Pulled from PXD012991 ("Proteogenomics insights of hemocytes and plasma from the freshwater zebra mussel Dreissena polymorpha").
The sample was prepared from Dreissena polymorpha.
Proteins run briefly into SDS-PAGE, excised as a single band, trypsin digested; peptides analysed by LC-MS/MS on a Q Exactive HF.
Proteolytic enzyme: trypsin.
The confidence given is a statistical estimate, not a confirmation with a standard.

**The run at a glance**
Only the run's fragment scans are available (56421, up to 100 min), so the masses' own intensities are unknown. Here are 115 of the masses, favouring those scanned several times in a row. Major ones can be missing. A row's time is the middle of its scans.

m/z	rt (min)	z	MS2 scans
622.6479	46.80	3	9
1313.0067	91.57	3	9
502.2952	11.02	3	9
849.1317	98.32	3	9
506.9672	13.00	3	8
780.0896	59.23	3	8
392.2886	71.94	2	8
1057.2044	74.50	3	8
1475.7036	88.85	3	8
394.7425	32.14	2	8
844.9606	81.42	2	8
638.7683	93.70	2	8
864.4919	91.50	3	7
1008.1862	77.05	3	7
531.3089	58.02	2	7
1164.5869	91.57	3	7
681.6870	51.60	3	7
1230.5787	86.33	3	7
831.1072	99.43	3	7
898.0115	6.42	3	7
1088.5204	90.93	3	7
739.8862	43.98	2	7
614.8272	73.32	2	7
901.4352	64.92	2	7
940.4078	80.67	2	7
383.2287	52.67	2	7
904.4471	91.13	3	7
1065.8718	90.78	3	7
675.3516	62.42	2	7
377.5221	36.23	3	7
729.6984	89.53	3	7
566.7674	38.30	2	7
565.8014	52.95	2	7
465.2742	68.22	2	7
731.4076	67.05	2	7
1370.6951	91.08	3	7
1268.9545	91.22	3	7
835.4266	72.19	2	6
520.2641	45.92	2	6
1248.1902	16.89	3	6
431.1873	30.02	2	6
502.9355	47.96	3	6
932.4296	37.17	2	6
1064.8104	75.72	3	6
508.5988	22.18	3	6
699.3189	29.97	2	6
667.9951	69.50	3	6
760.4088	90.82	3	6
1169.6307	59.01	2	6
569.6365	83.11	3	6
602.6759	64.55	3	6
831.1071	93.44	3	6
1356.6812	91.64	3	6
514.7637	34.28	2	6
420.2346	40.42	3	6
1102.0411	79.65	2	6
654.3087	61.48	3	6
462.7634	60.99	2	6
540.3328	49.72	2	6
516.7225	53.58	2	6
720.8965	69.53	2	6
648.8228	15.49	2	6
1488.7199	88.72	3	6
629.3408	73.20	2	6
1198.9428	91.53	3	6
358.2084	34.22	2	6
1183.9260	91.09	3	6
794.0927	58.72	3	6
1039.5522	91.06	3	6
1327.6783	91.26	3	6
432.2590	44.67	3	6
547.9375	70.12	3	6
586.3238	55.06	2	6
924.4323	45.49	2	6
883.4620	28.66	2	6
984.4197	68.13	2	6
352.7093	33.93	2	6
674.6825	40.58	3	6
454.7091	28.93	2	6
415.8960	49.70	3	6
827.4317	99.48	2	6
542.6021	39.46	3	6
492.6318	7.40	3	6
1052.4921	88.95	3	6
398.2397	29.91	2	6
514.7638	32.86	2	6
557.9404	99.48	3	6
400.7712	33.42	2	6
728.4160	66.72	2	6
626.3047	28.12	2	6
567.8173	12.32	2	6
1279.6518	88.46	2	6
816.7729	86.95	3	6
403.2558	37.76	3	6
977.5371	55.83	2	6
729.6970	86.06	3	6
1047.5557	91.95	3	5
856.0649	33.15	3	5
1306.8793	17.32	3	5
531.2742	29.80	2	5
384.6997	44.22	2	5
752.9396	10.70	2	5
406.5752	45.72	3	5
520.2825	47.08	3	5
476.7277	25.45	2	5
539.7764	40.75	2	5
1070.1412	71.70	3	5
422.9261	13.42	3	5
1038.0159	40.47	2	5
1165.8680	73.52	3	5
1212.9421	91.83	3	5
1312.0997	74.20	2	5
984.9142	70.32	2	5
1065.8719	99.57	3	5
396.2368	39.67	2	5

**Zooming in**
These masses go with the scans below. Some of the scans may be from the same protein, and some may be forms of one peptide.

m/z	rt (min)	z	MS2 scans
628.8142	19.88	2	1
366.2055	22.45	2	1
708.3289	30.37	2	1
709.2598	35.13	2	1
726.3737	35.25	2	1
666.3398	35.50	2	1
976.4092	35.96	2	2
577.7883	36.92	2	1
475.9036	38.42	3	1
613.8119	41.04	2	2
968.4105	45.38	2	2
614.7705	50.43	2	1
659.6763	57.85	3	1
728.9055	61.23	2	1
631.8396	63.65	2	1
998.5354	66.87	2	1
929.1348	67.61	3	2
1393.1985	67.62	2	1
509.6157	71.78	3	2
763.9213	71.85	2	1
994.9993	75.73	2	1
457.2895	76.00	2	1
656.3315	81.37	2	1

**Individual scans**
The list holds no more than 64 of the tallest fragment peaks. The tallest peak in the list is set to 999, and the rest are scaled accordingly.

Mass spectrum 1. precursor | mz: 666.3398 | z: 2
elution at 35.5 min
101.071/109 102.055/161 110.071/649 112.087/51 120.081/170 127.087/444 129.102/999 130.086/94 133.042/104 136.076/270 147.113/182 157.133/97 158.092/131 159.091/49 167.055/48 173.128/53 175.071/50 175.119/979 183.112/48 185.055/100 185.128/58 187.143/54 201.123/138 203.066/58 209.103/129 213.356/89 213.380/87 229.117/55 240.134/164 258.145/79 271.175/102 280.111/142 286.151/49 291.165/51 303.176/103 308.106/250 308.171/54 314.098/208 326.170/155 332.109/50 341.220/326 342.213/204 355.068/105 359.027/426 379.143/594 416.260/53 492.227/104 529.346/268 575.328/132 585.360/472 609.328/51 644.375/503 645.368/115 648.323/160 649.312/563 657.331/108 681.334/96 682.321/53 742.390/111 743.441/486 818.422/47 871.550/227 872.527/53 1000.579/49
Identified fragments: 101.071 -> immonium Q; 102.055 -> immonium E; 112.087 -> immonium R-NH3; 158.092 -> y(1)-NH3; 175.071 -> a(2); 175.119 -> y(1); 185.055 -> b(2)-H2O; 203.066 -> b(2); 286.151 -> y(2)-NH3; 303.176 -> y(2); 314.098 -> b(3)-H2O; 332.109 -> b(3); 416.260 -> y(3); 529.346 -> y(4); 644.375 -> y(5); 743.441 -> y(6); 1000.579 -> y(8)
Plausible peptides:
  DSEEKVDIIQR (prob. 90%)
Protein: Dynein associated protein domain-containing protein (DPMN_098472, A0A9D4LER7)

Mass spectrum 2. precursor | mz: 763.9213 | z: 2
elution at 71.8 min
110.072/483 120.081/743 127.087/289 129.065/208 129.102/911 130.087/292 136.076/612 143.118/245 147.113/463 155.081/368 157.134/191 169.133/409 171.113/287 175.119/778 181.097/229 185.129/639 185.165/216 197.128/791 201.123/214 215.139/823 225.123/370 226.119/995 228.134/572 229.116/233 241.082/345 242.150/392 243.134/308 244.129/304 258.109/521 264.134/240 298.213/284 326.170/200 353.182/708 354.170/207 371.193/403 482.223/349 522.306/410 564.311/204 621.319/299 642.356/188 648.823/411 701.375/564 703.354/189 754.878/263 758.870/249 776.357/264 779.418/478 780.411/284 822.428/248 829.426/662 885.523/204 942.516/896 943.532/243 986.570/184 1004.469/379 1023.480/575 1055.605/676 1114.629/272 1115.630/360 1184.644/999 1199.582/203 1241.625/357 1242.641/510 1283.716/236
Identified fragments: 110.072 -> immonium H; 120.081 -> immonium F; 155.081 -> b(2)-H2O; 175.119 -> y(1); 226.119 -> b(3)-H2O; 244.129 -> b(3); 564.311 -> y(4); 642.356 -> y(10)^2+; 701.375 -> y(5); 829.426 -> y(6); 942.516 -> y(7); 1055.605 -> y(8); 1184.644 -> y(9); 1283.716 -> y(10)
Plausible peptides:
  ATAVELLQHEFIR (prob. 99%)
Protein: non-specific serine/threonine protein kinase (DPMN_155903, A0A9D4FTF0)

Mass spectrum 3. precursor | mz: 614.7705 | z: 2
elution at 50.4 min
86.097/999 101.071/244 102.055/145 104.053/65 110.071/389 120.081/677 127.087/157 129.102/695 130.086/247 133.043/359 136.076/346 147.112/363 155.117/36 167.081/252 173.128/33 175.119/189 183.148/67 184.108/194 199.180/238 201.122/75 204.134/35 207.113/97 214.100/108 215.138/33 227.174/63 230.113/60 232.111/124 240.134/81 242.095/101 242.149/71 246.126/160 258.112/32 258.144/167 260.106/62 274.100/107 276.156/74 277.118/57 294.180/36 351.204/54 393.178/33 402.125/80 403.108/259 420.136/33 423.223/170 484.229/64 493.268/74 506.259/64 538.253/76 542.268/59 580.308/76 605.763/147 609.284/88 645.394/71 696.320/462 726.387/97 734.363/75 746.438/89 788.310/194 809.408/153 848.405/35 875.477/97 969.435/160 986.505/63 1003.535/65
Identified fragments: 86.097 -> immonium L/I; 101.071 -> a(1); 102.055 -> immonium E; 104.053 -> immonium M; 120.081 -> immonium F; 129.102 -> y(1)-H2O; 130.086 -> y(1)-NH3; 133.043 -> immonium C(cam); 147.112 -> y(1); 173.128 -> internal-IS-CO; 201.122 -> internal-IS; 232.111 -> a(2); 242.095 -> b(2)-H2O; 258.144 -> y(2)-H2O; 260.106 -> b(2); 276.156 -> y(2); 277.118 -> internal-FE; 402.125 -> b(3)-H2O; 403.108 -> b(3)-NH3; 420.136 -> b(3); 423.223 -> y(3); 538.253 -> y(4); 605.763 -> parent-H2O^2+; 609.284 -> y(5); 696.320 -> y(6); 788.310 -> b(7)-H2O; 809.408 -> y(7); 969.435 -> y(8)
Plausible peptides:
  QMC(+57.02)ISADFEK (prob. 99%)
Protein: Aspartate--tRNA ligase, cytoplasmic (DPMN_074193, A0A9D3YEV3)
Probable second peptide in the scan: LLQETSGLLQK [z=2] - 227.174 -> b(2); 645.394 -> y(6); 746.438 -> y(7); 875.477 -> y(8); 1003.535 -> y(9)

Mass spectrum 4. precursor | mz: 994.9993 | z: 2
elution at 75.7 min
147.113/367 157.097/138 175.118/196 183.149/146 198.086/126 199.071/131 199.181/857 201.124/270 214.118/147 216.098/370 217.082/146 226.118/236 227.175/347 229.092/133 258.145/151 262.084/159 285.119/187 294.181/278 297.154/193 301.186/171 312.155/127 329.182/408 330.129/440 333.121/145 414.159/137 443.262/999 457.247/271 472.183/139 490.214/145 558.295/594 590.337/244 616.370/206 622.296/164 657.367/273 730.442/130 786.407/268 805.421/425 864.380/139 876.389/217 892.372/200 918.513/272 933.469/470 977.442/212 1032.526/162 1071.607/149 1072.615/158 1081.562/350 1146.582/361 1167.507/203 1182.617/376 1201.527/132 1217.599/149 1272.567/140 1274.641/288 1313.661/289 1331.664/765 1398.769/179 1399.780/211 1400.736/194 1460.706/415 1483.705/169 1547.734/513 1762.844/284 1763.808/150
Identified fragments: 147.113 -> y(1); 198.086 -> internal-SGA-H2O; 199.071 -> internal-SE-H2O; 199.181 -> a(2); 201.124 -> internal-IS; 214.118 -> internal-NV; 216.098 -> internal-SGA; 217.082 -> internal-SE; 227.175 -> b(2); 258.145 -> internal-ISG; 294.181 -> y(2); 329.182 -> internal-ISGA; 457.247 -> y(3); 558.295 -> y(4); 657.367 -> y(5); 786.407 -> y(6); 933.469 -> y(7); 1032.526 -> y(8); 1146.582 -> y(9); 1217.599 -> y(10); 1274.641 -> y(11); 1313.661 -> y(12)-H2O; 1331.664 -> y(12); 1460.706 -> y(13); 1547.734 -> y(14); 1762.844 -> y(17)
Plausible peptides:
  IISGASEGGANVFEVTYFK (prob. 99%)
Protein: Aspartate--tRNA ligase, cytoplasmic (DPMN_074193, A0A9D3YEV3)

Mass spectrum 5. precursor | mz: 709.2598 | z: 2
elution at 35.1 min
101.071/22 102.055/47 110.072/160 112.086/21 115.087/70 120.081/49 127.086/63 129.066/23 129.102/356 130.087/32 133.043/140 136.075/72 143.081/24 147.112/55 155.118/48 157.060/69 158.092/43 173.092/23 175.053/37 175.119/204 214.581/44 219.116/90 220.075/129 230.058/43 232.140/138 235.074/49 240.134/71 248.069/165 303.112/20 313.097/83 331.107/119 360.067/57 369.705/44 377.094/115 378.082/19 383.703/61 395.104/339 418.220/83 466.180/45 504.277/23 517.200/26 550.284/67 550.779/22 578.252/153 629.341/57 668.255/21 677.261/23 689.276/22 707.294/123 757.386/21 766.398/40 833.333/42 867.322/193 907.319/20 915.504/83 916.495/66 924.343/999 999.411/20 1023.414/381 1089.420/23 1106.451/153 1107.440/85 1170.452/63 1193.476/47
Identified fragments: none
Plausible peptides: unidentified

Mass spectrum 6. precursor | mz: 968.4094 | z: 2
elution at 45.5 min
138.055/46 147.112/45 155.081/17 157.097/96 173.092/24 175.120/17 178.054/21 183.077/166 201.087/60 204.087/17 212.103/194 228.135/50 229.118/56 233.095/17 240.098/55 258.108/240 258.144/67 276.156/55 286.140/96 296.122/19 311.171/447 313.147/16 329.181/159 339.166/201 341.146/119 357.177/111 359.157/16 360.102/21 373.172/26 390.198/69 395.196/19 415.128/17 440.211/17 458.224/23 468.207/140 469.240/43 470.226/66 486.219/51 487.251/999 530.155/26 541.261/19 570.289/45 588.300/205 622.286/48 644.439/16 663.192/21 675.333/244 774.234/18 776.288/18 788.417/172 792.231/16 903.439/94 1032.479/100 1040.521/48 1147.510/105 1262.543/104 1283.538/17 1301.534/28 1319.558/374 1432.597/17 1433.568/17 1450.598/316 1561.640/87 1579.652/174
Identified fragments: 147.112 -> y(1); 157.097 -> internal-GV; 173.092 -> a(2); 183.077 -> b(2)-H2O; 201.087 -> b(2); 212.103 -> internal-PN; 228.135 -> internal-AGV; 229.118 -> internal-VE; 240.098 -> b(3)-H2O; 258.108 -> b(3); 258.144 -> y(2)-H2O; 276.156 -> y(2); 286.140 -> internal-GVE; 329.181 -> a(4); 339.166 -> b(4)-H2O; 341.146 -> internal-PNE; 357.177 -> b(4); 360.102 -> internal-DDE; 373.172 -> y(3)-NH3; 390.198 -> y(3); 458.224 -> a(5); 468.207 -> b(5)-H2O; 469.240 -> y(4)-H2O; 470.226 -> y(4)-NH3; 486.219 -> b(5); 487.251 -> y(4); 570.289 -> y(5)-H2O; 588.300 -> y(5); 675.333 -> y(6); 788.417 -> y(7); 903.439 -> y(8); 1032.479 -> y(9); 1147.510 -> y(10); 1262.543 -> y(11); 1301.534 -> y(12)-H2O; 1319.558 -> y(12); 1432.597 -> y(13)-H2O; 1433.568 -> y(13)-NH3; 1450.598 -> y(13); 1561.640 -> y(14)-H2O; 1579.652 -> y(14)
Plausible peptides:
  EAGVEMGDDEDLSTPNEK (prob. 99%)
Protein: Aspartate--tRNA ligase, cytoplasmic (DPMN_074193, A0A9D3YEV3)

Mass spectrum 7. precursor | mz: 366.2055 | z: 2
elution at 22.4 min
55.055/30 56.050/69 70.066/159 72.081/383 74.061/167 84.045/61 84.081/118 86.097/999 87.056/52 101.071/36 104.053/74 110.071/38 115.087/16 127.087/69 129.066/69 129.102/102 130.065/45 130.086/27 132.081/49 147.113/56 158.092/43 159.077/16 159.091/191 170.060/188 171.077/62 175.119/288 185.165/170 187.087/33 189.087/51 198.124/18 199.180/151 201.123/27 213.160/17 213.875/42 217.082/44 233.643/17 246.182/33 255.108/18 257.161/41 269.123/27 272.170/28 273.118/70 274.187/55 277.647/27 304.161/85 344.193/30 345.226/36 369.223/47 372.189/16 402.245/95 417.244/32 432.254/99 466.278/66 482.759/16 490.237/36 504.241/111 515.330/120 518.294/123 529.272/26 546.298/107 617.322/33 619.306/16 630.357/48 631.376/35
Identified fragments: 72.081 -> immonium V; 74.061 -> a(1); 84.081 -> immonium K-NH3; 87.056 -> immonium N; 129.102 -> y(1)-H2O; 130.086 -> y(1)-NH3; 147.113 -> y(1); 159.077 -> b(2); 246.182 -> y(2); 255.108 -> b(3)-H2O; 273.118 -> b(3); 344.193 -> a(4); 372.189 -> b(4); 630.357 -> y(6)
Plausible peptides:
  TGNVNVK (prob. 85%)
Protein: Uncharacterized protein (DPMN_044552, A0A9D4D4D8)

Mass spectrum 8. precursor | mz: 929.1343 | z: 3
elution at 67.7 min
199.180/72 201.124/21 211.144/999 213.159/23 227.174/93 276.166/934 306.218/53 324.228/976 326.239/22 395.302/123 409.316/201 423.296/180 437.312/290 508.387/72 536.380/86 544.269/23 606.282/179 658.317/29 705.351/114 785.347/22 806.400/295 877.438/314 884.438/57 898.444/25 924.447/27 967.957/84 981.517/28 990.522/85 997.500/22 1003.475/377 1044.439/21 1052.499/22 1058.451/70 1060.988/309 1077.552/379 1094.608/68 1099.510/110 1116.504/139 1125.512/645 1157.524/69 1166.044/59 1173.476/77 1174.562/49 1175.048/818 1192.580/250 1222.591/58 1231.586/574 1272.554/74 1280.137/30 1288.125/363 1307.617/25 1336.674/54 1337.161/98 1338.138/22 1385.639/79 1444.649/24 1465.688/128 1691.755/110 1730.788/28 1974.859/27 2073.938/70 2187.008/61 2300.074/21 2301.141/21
Identified fragments: 199.180 -> internal-LL-CO; 201.124 -> internal-SL; 211.144 -> b(2); 213.159 -> internal-LV; 227.174 -> internal-LL; 276.166 -> y(2); 306.218 -> b(3)-H2O; 324.228 -> b(3); 409.316 -> a(4); 423.296 -> internal-PLLV; 437.312 -> b(4); 508.387 -> a(5); 536.380 -> b(5); 606.282 -> y(5); 705.351 -> y(6); 806.400 -> y(7); 877.438 -> y(8); 898.444 -> b(17)^2+; 924.447 -> y(17)^2+; 967.957 -> y(18)^2+; 990.522 -> y(9); 1003.475 -> y(19)^2+; 1060.988 -> y(20)^2+; 1077.552 -> y(10); 1116.504 -> y(21)-H2O^2+; 1125.512 -> y(21)^2+; 1166.044 -> y(22)-H2O^2+; 1174.562 -> y(11)-H2O; 1175.048 -> y(22)^2+; 1192.580 -> y(11); 1222.591 -> y(23)-H2O^2+; 1231.586 -> y(23)^2+; 1288.125 -> y(24)^2+; 1307.617 -> y(12); 1465.688 -> y(14); 1691.755 -> y(16)
Plausible peptides:
  LPLLVEDASRPEGTDDSLATVSQDTR (prob. 99%)
Protein: Aspartate--tRNA ligase, cytoplasmic (DPMN_074193, A0A9D3YEV3)

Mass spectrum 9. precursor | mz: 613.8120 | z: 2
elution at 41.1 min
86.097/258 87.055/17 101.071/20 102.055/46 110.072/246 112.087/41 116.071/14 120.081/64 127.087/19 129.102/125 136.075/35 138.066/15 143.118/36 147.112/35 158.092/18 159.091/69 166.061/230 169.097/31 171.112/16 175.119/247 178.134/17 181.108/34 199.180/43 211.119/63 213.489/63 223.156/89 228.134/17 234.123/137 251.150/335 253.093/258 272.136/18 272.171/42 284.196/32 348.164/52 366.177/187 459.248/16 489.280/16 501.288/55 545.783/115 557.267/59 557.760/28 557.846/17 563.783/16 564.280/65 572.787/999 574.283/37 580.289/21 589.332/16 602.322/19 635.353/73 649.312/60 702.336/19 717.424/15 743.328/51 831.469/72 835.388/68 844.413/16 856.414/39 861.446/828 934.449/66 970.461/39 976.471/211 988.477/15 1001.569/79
Identified fragments: 86.097 -> immonium L/I; 102.055 -> immonium E; 110.072 -> immonium H; 112.087 -> immonium R-NH3; 120.081 -> immonium F; 158.092 -> y(1)-NH3; 175.119 -> y(1); 223.156 -> a(2); 251.150 -> b(2); 253.093 -> internal-HD; 348.164 -> b(3)-H2O; 366.177 -> b(3); 557.267 -> y(9)^2+; 635.353 -> y(5); 844.413 -> y(7)-NH3; 861.446 -> y(7); 976.471 -> y(8)
Plausible peptides:
  IHDPEFLAER (prob. 99%)
Protein: Aspartate--tRNA ligase, cytoplasmic (DPMN_074193, A0A9D3YEV3)

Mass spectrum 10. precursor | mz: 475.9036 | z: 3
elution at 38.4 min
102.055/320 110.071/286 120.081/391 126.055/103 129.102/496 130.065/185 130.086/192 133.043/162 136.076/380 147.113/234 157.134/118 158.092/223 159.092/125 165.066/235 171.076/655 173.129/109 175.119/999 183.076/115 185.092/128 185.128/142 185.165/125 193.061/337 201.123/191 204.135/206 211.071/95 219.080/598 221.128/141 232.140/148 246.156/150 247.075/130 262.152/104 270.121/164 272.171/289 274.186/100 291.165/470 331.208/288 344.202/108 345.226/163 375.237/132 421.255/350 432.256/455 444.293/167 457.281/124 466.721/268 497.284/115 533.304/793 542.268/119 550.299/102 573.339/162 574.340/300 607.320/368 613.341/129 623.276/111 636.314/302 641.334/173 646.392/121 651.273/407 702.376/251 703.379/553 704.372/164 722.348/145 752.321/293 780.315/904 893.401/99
Identified fragments: 102.055 -> immonium E; 136.076 -> immonium Y; 158.092 -> y(1)-NH3; 175.119 -> y(1); 232.140 -> y(2); 331.208 -> y(3); 432.256 -> y(4); 533.304 -> y(5); 623.276 -> a(5); 646.392 -> y(6); 651.273 -> b(5); 752.321 -> a(6); 780.315 -> b(6); 893.401 -> b(7)
Plausible peptides:
  DRYSEEITTVGR (prob. 99%)
Protein: Aspartate--tRNA ligase, cytoplasmic (DPMN_074193, A0A9D3YEV3)

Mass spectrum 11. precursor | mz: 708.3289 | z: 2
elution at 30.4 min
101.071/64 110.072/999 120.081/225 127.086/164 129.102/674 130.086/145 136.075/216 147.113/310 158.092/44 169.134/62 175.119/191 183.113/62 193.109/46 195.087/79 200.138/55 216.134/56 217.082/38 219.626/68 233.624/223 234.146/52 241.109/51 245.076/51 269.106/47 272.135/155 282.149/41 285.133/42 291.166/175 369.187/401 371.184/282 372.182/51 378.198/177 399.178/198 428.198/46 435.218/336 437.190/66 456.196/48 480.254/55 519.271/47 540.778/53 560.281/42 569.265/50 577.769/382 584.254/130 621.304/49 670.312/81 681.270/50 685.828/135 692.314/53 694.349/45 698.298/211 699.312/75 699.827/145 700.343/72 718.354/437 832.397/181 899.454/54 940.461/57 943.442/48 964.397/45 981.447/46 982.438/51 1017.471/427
Identified fragments: 101.071 -> immonium Q; 110.072 -> immonium H; 120.081 -> immonium F; 129.102 -> y(1)-H2O; 130.086 -> y(1)-NH3; 147.113 -> y(1); 195.087 -> internal-HG; 216.134 -> y(2)-H2O; 234.146 -> y(2); 285.133 -> internal-FH; 291.166 -> y(3); 371.184 -> a(4); 378.198 -> y(4); 399.178 -> b(4); 435.218 -> y(5); 437.190 -> internal-HGQN; 456.196 -> b(5); 569.265 -> y(11)-NH3^2+; 577.769 -> y(11)^2+; 584.254 -> b(6); 621.304 -> y(6); 681.270 -> b(7)-NH3; 698.298 -> b(7); 699.312 -> parent-H2O^2+; 700.343 -> y(7)-H2O; 718.354 -> y(7); 832.397 -> y(8); 943.442 -> y(9)-NH3; 964.397 -> b(9)-NH3; 981.447 -> b(9); 1017.471 -> y(10)
Plausible peptides:
  GGFHGQNPWGSGSK (prob. 75%)

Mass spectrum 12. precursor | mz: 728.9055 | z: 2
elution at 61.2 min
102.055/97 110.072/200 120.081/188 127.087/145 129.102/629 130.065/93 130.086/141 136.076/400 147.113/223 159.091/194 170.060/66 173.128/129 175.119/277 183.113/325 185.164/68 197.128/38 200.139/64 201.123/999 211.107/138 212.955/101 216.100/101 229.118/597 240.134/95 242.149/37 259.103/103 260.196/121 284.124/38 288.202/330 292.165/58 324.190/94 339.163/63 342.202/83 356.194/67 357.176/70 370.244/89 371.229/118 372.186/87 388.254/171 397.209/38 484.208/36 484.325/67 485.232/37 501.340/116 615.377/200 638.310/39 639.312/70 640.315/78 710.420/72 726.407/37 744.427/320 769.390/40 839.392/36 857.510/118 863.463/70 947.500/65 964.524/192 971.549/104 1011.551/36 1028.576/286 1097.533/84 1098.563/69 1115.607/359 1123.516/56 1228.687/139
Identified fragments: 102.055 -> a(1); 129.102 -> y(1)-H2O; 130.086 -> y(1)-NH3; 147.113 -> y(1); 201.123 -> a(2); 211.107 -> b(2)-H2O; 229.118 -> b(2); 242.149 -> internal-IQ; 259.103 -> internal-SGN; 260.196 -> y(2); 324.190 -> b(3)-H2O; 339.163 -> internal-NIE-H2O; 342.202 -> b(3); 356.194 -> internal-NIQ; 357.176 -> internal-NIE; 370.244 -> y(3)-H2O; 371.229 -> y(3)-NH3; 372.186 -> internal-LSGN; 388.254 -> y(3); 485.232 -> internal-ENIQ; 501.340 -> y(4); 615.377 -> y(5); 726.407 -> y(6)-H2O; 744.427 -> y(6); 857.510 -> y(7); 971.549 -> y(8); 1011.551 -> y(9)-NH3; 1028.576 -> y(9); 1115.607 -> y(10); 1228.687 -> y(11)
Plausible peptides:
  EVLSGNIENIQIK (prob. 99%)
Protein: inositol-polyphosphate 5-phosphatase (DPMN_165987, A0A9D4F0Q2)

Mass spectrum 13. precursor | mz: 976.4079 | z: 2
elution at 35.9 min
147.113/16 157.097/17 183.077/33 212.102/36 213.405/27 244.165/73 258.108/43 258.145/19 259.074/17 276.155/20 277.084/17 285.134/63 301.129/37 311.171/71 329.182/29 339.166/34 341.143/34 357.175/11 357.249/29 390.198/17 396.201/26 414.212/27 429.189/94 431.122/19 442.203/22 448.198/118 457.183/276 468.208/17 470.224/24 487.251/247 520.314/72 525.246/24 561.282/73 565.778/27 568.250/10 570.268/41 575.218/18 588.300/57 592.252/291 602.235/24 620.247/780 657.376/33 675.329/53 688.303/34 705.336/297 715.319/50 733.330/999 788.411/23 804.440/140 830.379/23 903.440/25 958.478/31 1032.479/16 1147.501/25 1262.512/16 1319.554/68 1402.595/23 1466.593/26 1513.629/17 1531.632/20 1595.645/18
Against scan 6, the neutral mass is about 16.00 Da heavier. The peaks in common include scan 6's y(4), y(5), y(6), y(7), y(8), y(9), y(10) and y(12). Shifted by that mass: scan 6's y(13) to 1466.593, y(14) to 1595.645.
Identified fragments: 147.113 -> y(1); 183.077 -> b(2)-H2O; 258.108 -> b(3); 258.145 -> y(2)-H2O; 276.155 -> y(2); 329.182 -> a(4); 339.166 -> b(4)-H2O; 357.175 -> b(4); 390.198 -> y(3); 468.208 -> b(5)-H2O; 470.224 -> y(4)-NH3; 487.251 -> y(4); 588.300 -> y(5); 675.329 -> y(6); 788.411 -> y(7); 903.440 -> y(8); 1032.479 -> y(9); 1147.501 -> y(10); 1319.554 -> y(12); 1402.595 -> y(13)-CH4SO; 1466.593 -> y(13); 1531.632 -> y(14)-CH4SO; 1595.645 -> y(14)
Plausible peptides:
  EAGVEM(+15.99)GDDEDLSTPNEK (prob. 99%)
Protein: Aspartate--tRNA ligase, cytoplasmic (DPMN_074193, A0A9D3YEV3)

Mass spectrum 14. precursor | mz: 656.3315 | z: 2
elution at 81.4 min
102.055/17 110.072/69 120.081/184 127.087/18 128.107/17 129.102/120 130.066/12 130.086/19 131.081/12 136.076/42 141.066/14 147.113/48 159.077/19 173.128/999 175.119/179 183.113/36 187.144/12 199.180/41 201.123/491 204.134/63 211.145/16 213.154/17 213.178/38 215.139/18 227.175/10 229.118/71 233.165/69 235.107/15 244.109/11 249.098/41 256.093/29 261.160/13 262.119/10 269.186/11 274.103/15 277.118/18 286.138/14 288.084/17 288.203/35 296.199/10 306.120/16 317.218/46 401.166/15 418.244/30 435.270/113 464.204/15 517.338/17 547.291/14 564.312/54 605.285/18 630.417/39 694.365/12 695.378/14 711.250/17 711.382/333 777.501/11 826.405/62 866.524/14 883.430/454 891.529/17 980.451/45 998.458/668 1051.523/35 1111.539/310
Identified fragments: 102.055 -> immonium E; 120.081 -> immonium F; 173.128 -> a(2); 175.119 -> y(1); 183.113 -> b(2)-H2O; 199.180 -> internal-LI-CO; 201.123 -> b(2); 227.175 -> internal-LI; 229.118 -> internal-ID; 233.165 -> internal-FL-CO; 261.160 -> internal-FL; 277.118 -> internal-FE; 286.138 -> internal-IDG; 288.084 -> internal-DGD; 288.203 -> y(2); 296.199 -> b(3)-H2O; 401.166 -> internal-IDGD; 418.244 -> y(3)-NH3; 435.270 -> y(3); 547.291 -> y(4)-NH3; 564.312 -> y(4); 711.382 -> y(5); 826.405 -> y(6); 883.430 -> y(7); 980.451 -> y(8)-H2O; 998.458 -> y(8); 1111.539 -> y(9)
Plausible peptides:
  SLIDGDFEFLR (prob. 99%)
Protein: non-specific serine/threonine protein kinase (DPMN_155903, A0A9D4FTF0)

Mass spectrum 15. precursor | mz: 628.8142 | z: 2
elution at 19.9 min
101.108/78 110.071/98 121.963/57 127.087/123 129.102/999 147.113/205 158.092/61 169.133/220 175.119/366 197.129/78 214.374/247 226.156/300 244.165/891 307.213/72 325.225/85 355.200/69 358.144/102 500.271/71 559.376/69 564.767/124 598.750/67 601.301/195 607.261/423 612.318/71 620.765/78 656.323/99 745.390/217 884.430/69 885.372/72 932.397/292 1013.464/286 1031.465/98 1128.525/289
Identified fragments: 101.108 -> a(1); 129.102 -> y(1)-H2O; 147.113 -> y(1); 169.133 -> internal-PV-CO; 197.129 -> internal-PV; 226.156 -> b(2); 244.165 -> y(2); 307.213 -> b(3)-H2O; 325.225 -> b(3); 355.200 -> y(3)-H2O; 358.144 -> internal-EPM; 564.767 -> y(10)^2+; 601.301 -> y(5); 656.323 -> b(6); 884.430 -> b(8); 932.397 -> y(8); 1013.464 -> b(9); 1031.465 -> y(9); 1128.525 -> y(10)
Plausible peptides:
  KPVSDEPMEPK (prob. 99%)
Protein: Uncharacterized protein (DPMN_016910, A0A9D4NGI6)

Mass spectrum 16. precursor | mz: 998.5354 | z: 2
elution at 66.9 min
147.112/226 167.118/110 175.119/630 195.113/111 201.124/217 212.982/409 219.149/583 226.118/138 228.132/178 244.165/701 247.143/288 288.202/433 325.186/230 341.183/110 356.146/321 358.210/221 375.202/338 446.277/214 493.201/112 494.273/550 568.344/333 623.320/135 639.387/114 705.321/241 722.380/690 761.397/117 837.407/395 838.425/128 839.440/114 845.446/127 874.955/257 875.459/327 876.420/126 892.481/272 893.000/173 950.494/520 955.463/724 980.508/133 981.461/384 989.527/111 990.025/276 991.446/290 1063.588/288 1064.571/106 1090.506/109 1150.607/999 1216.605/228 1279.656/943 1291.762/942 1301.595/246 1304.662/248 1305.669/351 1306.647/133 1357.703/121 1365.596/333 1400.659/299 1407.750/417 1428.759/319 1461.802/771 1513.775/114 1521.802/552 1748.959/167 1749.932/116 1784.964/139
Identified fragments: 175.119 -> y(1); 201.124 -> internal-SI; 219.149 -> a(2); 228.132 -> internal-VAG; 247.143 -> b(2); 375.202 -> b(4); 494.273 -> y(4); 623.320 -> y(5); 722.380 -> y(6); 761.397 -> y(13)^2+; 837.407 -> y(7); 839.440 -> y(15)^2+; 845.446 -> b(8); 874.955 -> y(16)^2+; 875.459 -> y(16)^2+ M+1; 950.494 -> y(8); 989.527 -> parent-NH3^2+; 990.025 -> parent-NH3^2+ M+1; 1063.588 -> y(9); 1150.607 -> y(10); 1279.656 -> y(11); 1407.750 -> y(12); 1521.802 -> y(13)
Plausible peptides:
  FVAGVNKESIIDVEGYVR isolated at M+1 (prob. 99%)
Protein: Aspartate--tRNA ligase, cytoplasmic (DPMN_074193, A0A9D3YEV3)

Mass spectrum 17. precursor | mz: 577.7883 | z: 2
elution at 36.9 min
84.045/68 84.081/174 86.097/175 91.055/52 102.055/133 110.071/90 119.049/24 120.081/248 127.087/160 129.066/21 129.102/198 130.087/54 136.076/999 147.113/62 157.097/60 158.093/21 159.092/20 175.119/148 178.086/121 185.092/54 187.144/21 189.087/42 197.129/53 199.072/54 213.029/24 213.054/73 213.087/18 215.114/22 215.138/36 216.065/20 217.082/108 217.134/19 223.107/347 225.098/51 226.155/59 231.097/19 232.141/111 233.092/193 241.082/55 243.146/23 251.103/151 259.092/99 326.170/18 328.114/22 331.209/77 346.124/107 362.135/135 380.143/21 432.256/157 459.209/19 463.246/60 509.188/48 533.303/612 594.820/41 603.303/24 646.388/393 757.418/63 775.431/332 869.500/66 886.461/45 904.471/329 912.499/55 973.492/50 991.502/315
Relative to scan 10, the neutral mass is about 271.13 Da lighter. Recurring here: that scan's y(1), y(2), y(3), y(4), y(5) and y(6). Shifted by that mass: scan 10's b(5) to 380.143 (b(3) here), b(6) to 509.188 (b(4) here).
Identified fragments: 84.045 -> immonium E-H2O; 86.097 -> immonium L/I; 102.055 -> immonium E; 129.102 -> internal-VG-CO; 136.076 -> immonium Y; 157.097 -> internal-VG; 158.093 -> y(1)-NH3; 175.119 -> y(1); 187.144 -> internal-IT-CO; 189.087 -> internal-SE-CO; 197.129 -> internal-IT-H2O; 199.072 -> internal-SE-H2O; 215.114 -> y(2)-NH3; 215.138 -> internal-IT; 217.082 -> internal-SE; 223.107 -> a(2); 231.097 -> internal-EE-CO; 232.141 -> y(2); 233.092 -> b(2)-H2O; 241.082 -> internal-EE-H2O; 251.103 -> b(2); 259.092 -> internal-EE; 328.114 -> internal-SEE-H2O; 331.209 -> y(3); 346.124 -> internal-SEE; 362.135 -> b(3)-H2O; 380.143 -> b(3); 432.256 -> y(4); 459.209 -> internal-SEEI; 509.188 -> b(4); 533.303 -> y(5); 646.388 -> y(6); 757.418 -> y(7)-H2O; 775.431 -> y(7); 886.461 -> y(8)-H2O; 904.471 -> y(8); 973.492 -> y(9)-H2O; 991.502 -> y(9)
Plausible peptides:
  YSEEITTVGR (prob. 99%)
Protein: Aspartate--tRNA ligase, cytoplasmic (DPMN_074193, A0A9D3YEV3)

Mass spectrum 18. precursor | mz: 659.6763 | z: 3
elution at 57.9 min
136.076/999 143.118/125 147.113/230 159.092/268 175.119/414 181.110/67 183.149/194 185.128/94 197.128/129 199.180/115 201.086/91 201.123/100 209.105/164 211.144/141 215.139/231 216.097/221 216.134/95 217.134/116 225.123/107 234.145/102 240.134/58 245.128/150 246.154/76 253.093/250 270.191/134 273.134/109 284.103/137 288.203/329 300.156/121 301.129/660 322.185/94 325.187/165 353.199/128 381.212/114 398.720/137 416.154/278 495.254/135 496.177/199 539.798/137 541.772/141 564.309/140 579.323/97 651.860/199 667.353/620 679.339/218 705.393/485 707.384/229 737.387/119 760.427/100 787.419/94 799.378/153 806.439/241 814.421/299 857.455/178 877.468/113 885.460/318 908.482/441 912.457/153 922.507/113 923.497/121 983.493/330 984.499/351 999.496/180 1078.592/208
Identified fragments: 147.113 -> y(1); 175.119 -> b(3)-H2O^2+; 216.134 -> y(2)-H2O; 234.145 -> y(2); 270.191 -> b(2); 325.187 -> internal-PLN; 353.199 -> y(6)^2+; 381.212 -> y(3); 495.254 -> y(4); 541.772 -> b(10)-H2O^2+; 667.353 -> b(6); 705.393 -> y(6); 806.439 -> y(7); 814.421 -> b(7); 877.468 -> y(8); 885.460 -> b(8); 999.496 -> b(9)
Plausible peptides:
  RLPQGDFANTATPLNFSK (prob. 99%)
Protein: Dynein associated protein domain-containing protein (DPMN_098472, A0A9D4LER7)

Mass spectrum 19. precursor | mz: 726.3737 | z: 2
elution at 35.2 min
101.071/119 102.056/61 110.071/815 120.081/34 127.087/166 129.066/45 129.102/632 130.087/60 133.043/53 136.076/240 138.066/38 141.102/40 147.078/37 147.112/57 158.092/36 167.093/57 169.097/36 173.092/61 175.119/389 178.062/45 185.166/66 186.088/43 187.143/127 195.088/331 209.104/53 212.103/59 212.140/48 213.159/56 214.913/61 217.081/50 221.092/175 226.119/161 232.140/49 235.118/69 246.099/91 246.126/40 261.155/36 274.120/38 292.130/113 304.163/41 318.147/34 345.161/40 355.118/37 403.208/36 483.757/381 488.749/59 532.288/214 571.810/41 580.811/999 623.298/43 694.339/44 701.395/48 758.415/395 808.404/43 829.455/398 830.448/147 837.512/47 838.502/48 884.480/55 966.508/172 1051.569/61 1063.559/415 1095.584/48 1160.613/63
Identified fragments: 101.071 -> internal-GA-CO; 102.056 -> immonium E; 110.071 -> immonium H; 129.066 -> internal-GA; 136.076 -> immonium Y; 141.102 -> internal-AP-CO; 158.092 -> y(1)-NH3; 169.097 -> internal-AP; 175.119 -> y(1); 186.088 -> internal-AGG; 209.104 -> internal-HA; 221.092 -> b(2); 226.119 -> internal-GAP; 235.118 -> internal-PH; 274.120 -> b(3)-H2O; 292.130 -> b(3); 304.163 -> y(2); 403.208 -> internal-APPH; 483.757 -> y(10)^2+; 532.288 -> y(11)^2+; 571.810 -> y(12)-H2O^2+; 580.811 -> y(12)^2+; 623.298 -> b(6); 694.339 -> b(7); 701.395 -> y(7); 758.415 -> y(8); 829.455 -> y(9); 966.508 -> y(10); 1063.559 -> y(11); 1160.613 -> y(12)
Plausible peptides:
  YGAPPHAGGGIGLER (prob. 99%)
Protein: Aspartate--tRNA ligase, cytoplasmic (DPMN_074193, A0A9D3YEV3)

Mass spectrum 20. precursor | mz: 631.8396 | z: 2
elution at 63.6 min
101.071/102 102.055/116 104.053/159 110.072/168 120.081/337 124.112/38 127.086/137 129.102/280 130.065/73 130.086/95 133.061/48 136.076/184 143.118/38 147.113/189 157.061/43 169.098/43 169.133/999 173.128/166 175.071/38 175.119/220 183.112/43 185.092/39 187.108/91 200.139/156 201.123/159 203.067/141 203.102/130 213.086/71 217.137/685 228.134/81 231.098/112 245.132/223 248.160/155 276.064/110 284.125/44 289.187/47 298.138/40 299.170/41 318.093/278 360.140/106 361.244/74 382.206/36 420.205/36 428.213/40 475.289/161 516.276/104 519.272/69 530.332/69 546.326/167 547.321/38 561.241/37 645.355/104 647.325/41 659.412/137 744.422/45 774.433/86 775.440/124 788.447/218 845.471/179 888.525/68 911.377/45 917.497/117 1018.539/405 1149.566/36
Identified fragments: 102.055 -> immonium E; 104.053 -> immonium M; 129.102 -> y(1)-H2O; 130.086 -> y(1)-NH3; 147.113 -> y(1); 217.137 -> a(2); 245.132 -> b(2); 248.160 -> y(2); 299.170 -> internal-LAN; 360.140 -> internal-TEE; 361.244 -> y(3); 428.213 -> internal-ELAN; 475.289 -> y(4); 546.326 -> y(5); 659.412 -> y(6); 788.447 -> y(7); 917.497 -> y(8); 1018.539 -> y(9); 1149.566 -> y(10)
Plausible peptides:
  LMTEELANLTK (prob. 99%)
Protein: SMC hinge domain-containing protein (DPMN_168913, A0A9D4F629)

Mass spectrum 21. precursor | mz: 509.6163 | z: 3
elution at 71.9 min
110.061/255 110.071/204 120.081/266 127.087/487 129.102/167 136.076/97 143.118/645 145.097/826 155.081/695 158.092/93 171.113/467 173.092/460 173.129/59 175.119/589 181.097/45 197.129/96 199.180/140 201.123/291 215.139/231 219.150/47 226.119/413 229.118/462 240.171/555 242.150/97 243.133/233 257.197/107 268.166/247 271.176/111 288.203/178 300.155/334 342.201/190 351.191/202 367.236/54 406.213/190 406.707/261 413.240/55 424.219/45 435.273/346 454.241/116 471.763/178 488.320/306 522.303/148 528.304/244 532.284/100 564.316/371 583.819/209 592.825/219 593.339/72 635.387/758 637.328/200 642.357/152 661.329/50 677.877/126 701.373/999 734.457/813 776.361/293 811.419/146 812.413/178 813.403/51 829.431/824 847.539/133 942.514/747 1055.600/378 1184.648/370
Same neutral mass as scan 2, at another charge and at about the same time. The peaks in common include that scan's y(1), y(4), y(5), y(6), y(7), y(8), y(9) and y(10)^2+.
Identified fragments: 110.071 -> immonium H; 120.081 -> immonium F; 143.118 -> internal-AV-CO; 145.097 -> a(2); 155.081 -> b(2)-H2O; 158.092 -> y(1)-NH3; 171.113 -> internal-AV; 173.092 -> b(2); 175.119 -> y(1); 201.123 -> internal-VE-CO; 215.139 -> internal-EL-CO; 226.119 -> b(3)-H2O; 229.118 -> internal-VE; 242.150 -> internal-LQ; 243.133 -> internal-EL; 271.176 -> y(2)-NH3; 288.203 -> y(2); 300.155 -> internal-AVE; 342.201 -> internal-VEL; 351.191 -> y(5)^2+; 406.213 -> y(6)-H2O^2+; 406.707 -> y(6)-NH3^2+; 413.240 -> internal-AVEL; 435.273 -> y(3); 471.763 -> y(7)^2+; 528.304 -> y(8)^2+; 564.316 -> y(4); 583.819 -> y(9)-H2O^2+; 592.825 -> y(9)^2+; 642.357 -> y(10)^2+; 677.877 -> y(11)^2+; 701.373 -> y(5); 811.419 -> y(6)-H2O; 812.413 -> y(6)-NH3; 829.431 -> y(6); 942.514 -> y(7); 1055.600 -> y(8); 1184.648 -> y(9)
Plausible peptides:
  ATAVELLQHEFIR (prob. 99%)
Protein: non-specific serine/threonine protein kinase (DPMN_155903, A0A9D4FTF0)

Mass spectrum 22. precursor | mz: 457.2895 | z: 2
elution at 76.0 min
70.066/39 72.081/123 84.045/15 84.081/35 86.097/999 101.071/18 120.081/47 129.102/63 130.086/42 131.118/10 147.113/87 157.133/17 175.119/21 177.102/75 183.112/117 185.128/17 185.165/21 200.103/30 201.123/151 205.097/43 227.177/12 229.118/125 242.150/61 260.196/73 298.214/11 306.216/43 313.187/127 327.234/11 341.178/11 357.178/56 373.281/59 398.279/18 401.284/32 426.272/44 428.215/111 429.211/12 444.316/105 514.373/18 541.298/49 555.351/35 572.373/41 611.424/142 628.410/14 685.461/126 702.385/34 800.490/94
Identified fragments: 84.045 -> immonium Q-NH3; 84.081 -> immonium K-NH3; 86.097 -> immonium L/I; 101.071 -> immonium Q; 129.102 -> y(1)-H2O; 130.086 -> y(1)-NH3; 147.113 -> y(1); 157.133 -> internal-AL-CO; 185.128 -> internal-AL; 200.103 -> internal-QA; 201.123 -> a(2); 227.177 -> internal-LL; 229.118 -> b(2); 242.150 -> internal-LQ; 260.196 -> y(2); 298.214 -> internal-ALL; 313.187 -> internal-LQA; 357.178 -> internal-DLQ; 373.281 -> y(3); 426.272 -> internal-LQAL; 428.215 -> internal-DLQA; 444.316 -> y(4); 541.298 -> b(5); 555.351 -> y(5)-NH3; 572.373 -> y(5); 685.461 -> y(6); 800.490 -> y(7)
Plausible peptides:
  LDLQALLK (prob. 99%)
Protein: inositol-polyphosphate 5-phosphatase (DPMN_165987, A0A9D4F0Q2)

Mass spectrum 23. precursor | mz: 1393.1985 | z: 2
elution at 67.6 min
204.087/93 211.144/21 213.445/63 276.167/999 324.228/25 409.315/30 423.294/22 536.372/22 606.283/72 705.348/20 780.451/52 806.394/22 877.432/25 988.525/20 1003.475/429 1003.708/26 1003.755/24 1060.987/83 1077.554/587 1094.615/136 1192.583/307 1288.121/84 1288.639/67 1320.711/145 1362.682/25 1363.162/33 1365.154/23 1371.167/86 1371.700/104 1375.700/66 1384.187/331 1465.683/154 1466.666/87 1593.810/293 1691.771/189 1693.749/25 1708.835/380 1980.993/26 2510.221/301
Same neutral mass as scan 8, at another charge and at about the same time. The peaks in common include that scan's y(8), y(10), y(11), y(14), y(16), y(19)^2+, y(20)^2+ and y(24)^2+.
Identified fragments: 211.144 -> b(2); 276.167 -> y(2); 324.228 -> b(3); 423.294 -> internal-PLLV; 606.283 -> y(5); 705.348 -> y(6); 780.451 -> b(7); 806.394 -> y(7); 877.432 -> y(8); 1003.475 -> y(19)^2+; 1060.987 -> y(20)^2+; 1077.554 -> y(10); 1094.615 -> b(10); 1192.583 -> y(11); 1288.121 -> y(24)^2+; 1320.711 -> b(12); 1384.187 -> parent-H2O^2+; 1465.683 -> y(14); 1593.810 -> b(15); 1691.771 -> y(16); 1708.835 -> b(16); 2510.221 -> b(24)
Plausible peptides:
  LPLLVEDASRPEGTDDSLATVSQDTR (prob. 98%)
Protein: Aspartate--tRNA ligase, cytoplasmic (DPMN_074193, A0A9D3YEV3)

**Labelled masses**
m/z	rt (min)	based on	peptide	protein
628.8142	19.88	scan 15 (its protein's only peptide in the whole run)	KPVSDEPMEPK	Uncharacterized protein (A0A9D4NGI6) (rests on one peptide)
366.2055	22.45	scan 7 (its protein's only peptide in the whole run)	TGNVNVK	Uncharacterized protein (A0A9D4D4D8) (rests on one peptide)
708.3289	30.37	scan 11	GGFHGQNPWGSGSK (uncertain)	-
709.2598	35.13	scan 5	unknown	-
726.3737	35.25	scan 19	YGAPPHAGGGIGLER	Aspartate--tRNA ligase, cytoplasmic (A0A9D3YEV3)
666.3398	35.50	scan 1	DSEEKVDIIQR	Dynein associated protein domain-containing protein (A0A9D4LER7)
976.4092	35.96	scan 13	EAGVEM(+15.99)GDDEDLSTPNEK	Aspartate--tRNA ligase, cytoplasmic (A0A9D3YEV3)
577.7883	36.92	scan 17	YSEEITTVGR	Aspartate--tRNA ligase, cytoplasmic (A0A9D3YEV3)
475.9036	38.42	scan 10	DRYSEEITTVGR	Aspartate--tRNA ligase, cytoplasmic (A0A9D3YEV3)
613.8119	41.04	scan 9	IHDPEFLAER	Aspartate--tRNA ligase, cytoplasmic (A0A9D3YEV3)
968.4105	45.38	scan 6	EAGVEMGDDEDLSTPNEK	Aspartate--tRNA ligase, cytoplasmic (A0A9D3YEV3)
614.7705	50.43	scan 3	QMC(+57.02)ISADFEK	Aspartate--tRNA ligase, cytoplasmic (A0A9D3YEV3)
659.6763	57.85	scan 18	RLPQGDFANTATPLNFSK	Dynein associated protein domain-containing protein (A0A9D4LER7)
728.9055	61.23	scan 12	EVLSGNIENIQIK	inositol-polyphosphate 5-phosphatase (A0A9D4F0Q2)
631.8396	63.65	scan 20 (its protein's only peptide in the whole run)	LMTEELANLTK	SMC hinge domain-containing protein (A0A9D4F629) (rests on one peptide)
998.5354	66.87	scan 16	FVAGVNKESIIDVEGYVR isolated at M+1	Aspartate--tRNA ligase, cytoplasmic (A0A9D3YEV3)
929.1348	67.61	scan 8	LPLLVEDASRPEGTDDSLATVSQDTR	Aspartate--tRNA ligase, cytoplasmic (A0A9D3YEV3)
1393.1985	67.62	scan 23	LPLLVEDASRPEGTDDSLATVSQDTR	Aspartate--tRNA ligase, cytoplasmic (A0A9D3YEV3)
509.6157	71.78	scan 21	ATAVELLQHEFIR	non-specific serine/threonine protein kinase (A0A9D4FTF0)
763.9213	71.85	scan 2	ATAVELLQHEFIR	non-specific serine/threonine protein kinase (A0A9D4FTF0)
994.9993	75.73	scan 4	IISGASEGGANVFEVTYFK	Aspartate--tRNA ligase, cytoplasmic (A0A9D3YEV3)
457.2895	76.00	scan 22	LDLQALLK	inositol-polyphosphate 5-phosphatase (A0A9D4F0Q2)
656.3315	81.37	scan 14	SLIDGDFEFLR	non-specific serine/threonine protein kinase (A0A9D4FTF0)

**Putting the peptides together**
- Scans 1 and 18: 2 peptides of Dynein associated protein domain-containing protein (DPMN_098472, A0A9D4LER7). These scans cover residues 175-192 and 359-369 of its 660 residues.
- Scans 2, 14 and 21: 2 peptides of non-specific serine/threonine protein kinase (DPMN_155903, A0A9D4FTF0). These scans cover residues 263-275 and 456-466 of its 516 residues.
- Scans 3, 4, 6, 8, 9, 10, 13, 16, 17, 19 and 23: 9 peptides of Aspartate--tRNA ligase, cytoplasmic (DPMN_074193, A0A9D3YEV3). These scans cover residues 131-148, 179-204, 248-266, 280-289, 344-355, 382-399, 457-466 and 486-500 of its 526 residues.
- Scans 12 and 22: 2 peptides of inositol-polyphosphate 5-phosphatase (DPMN_165987, A0A9D4F0Q2). These scans cover residues 130-142 and 233-240 of its 625 residues.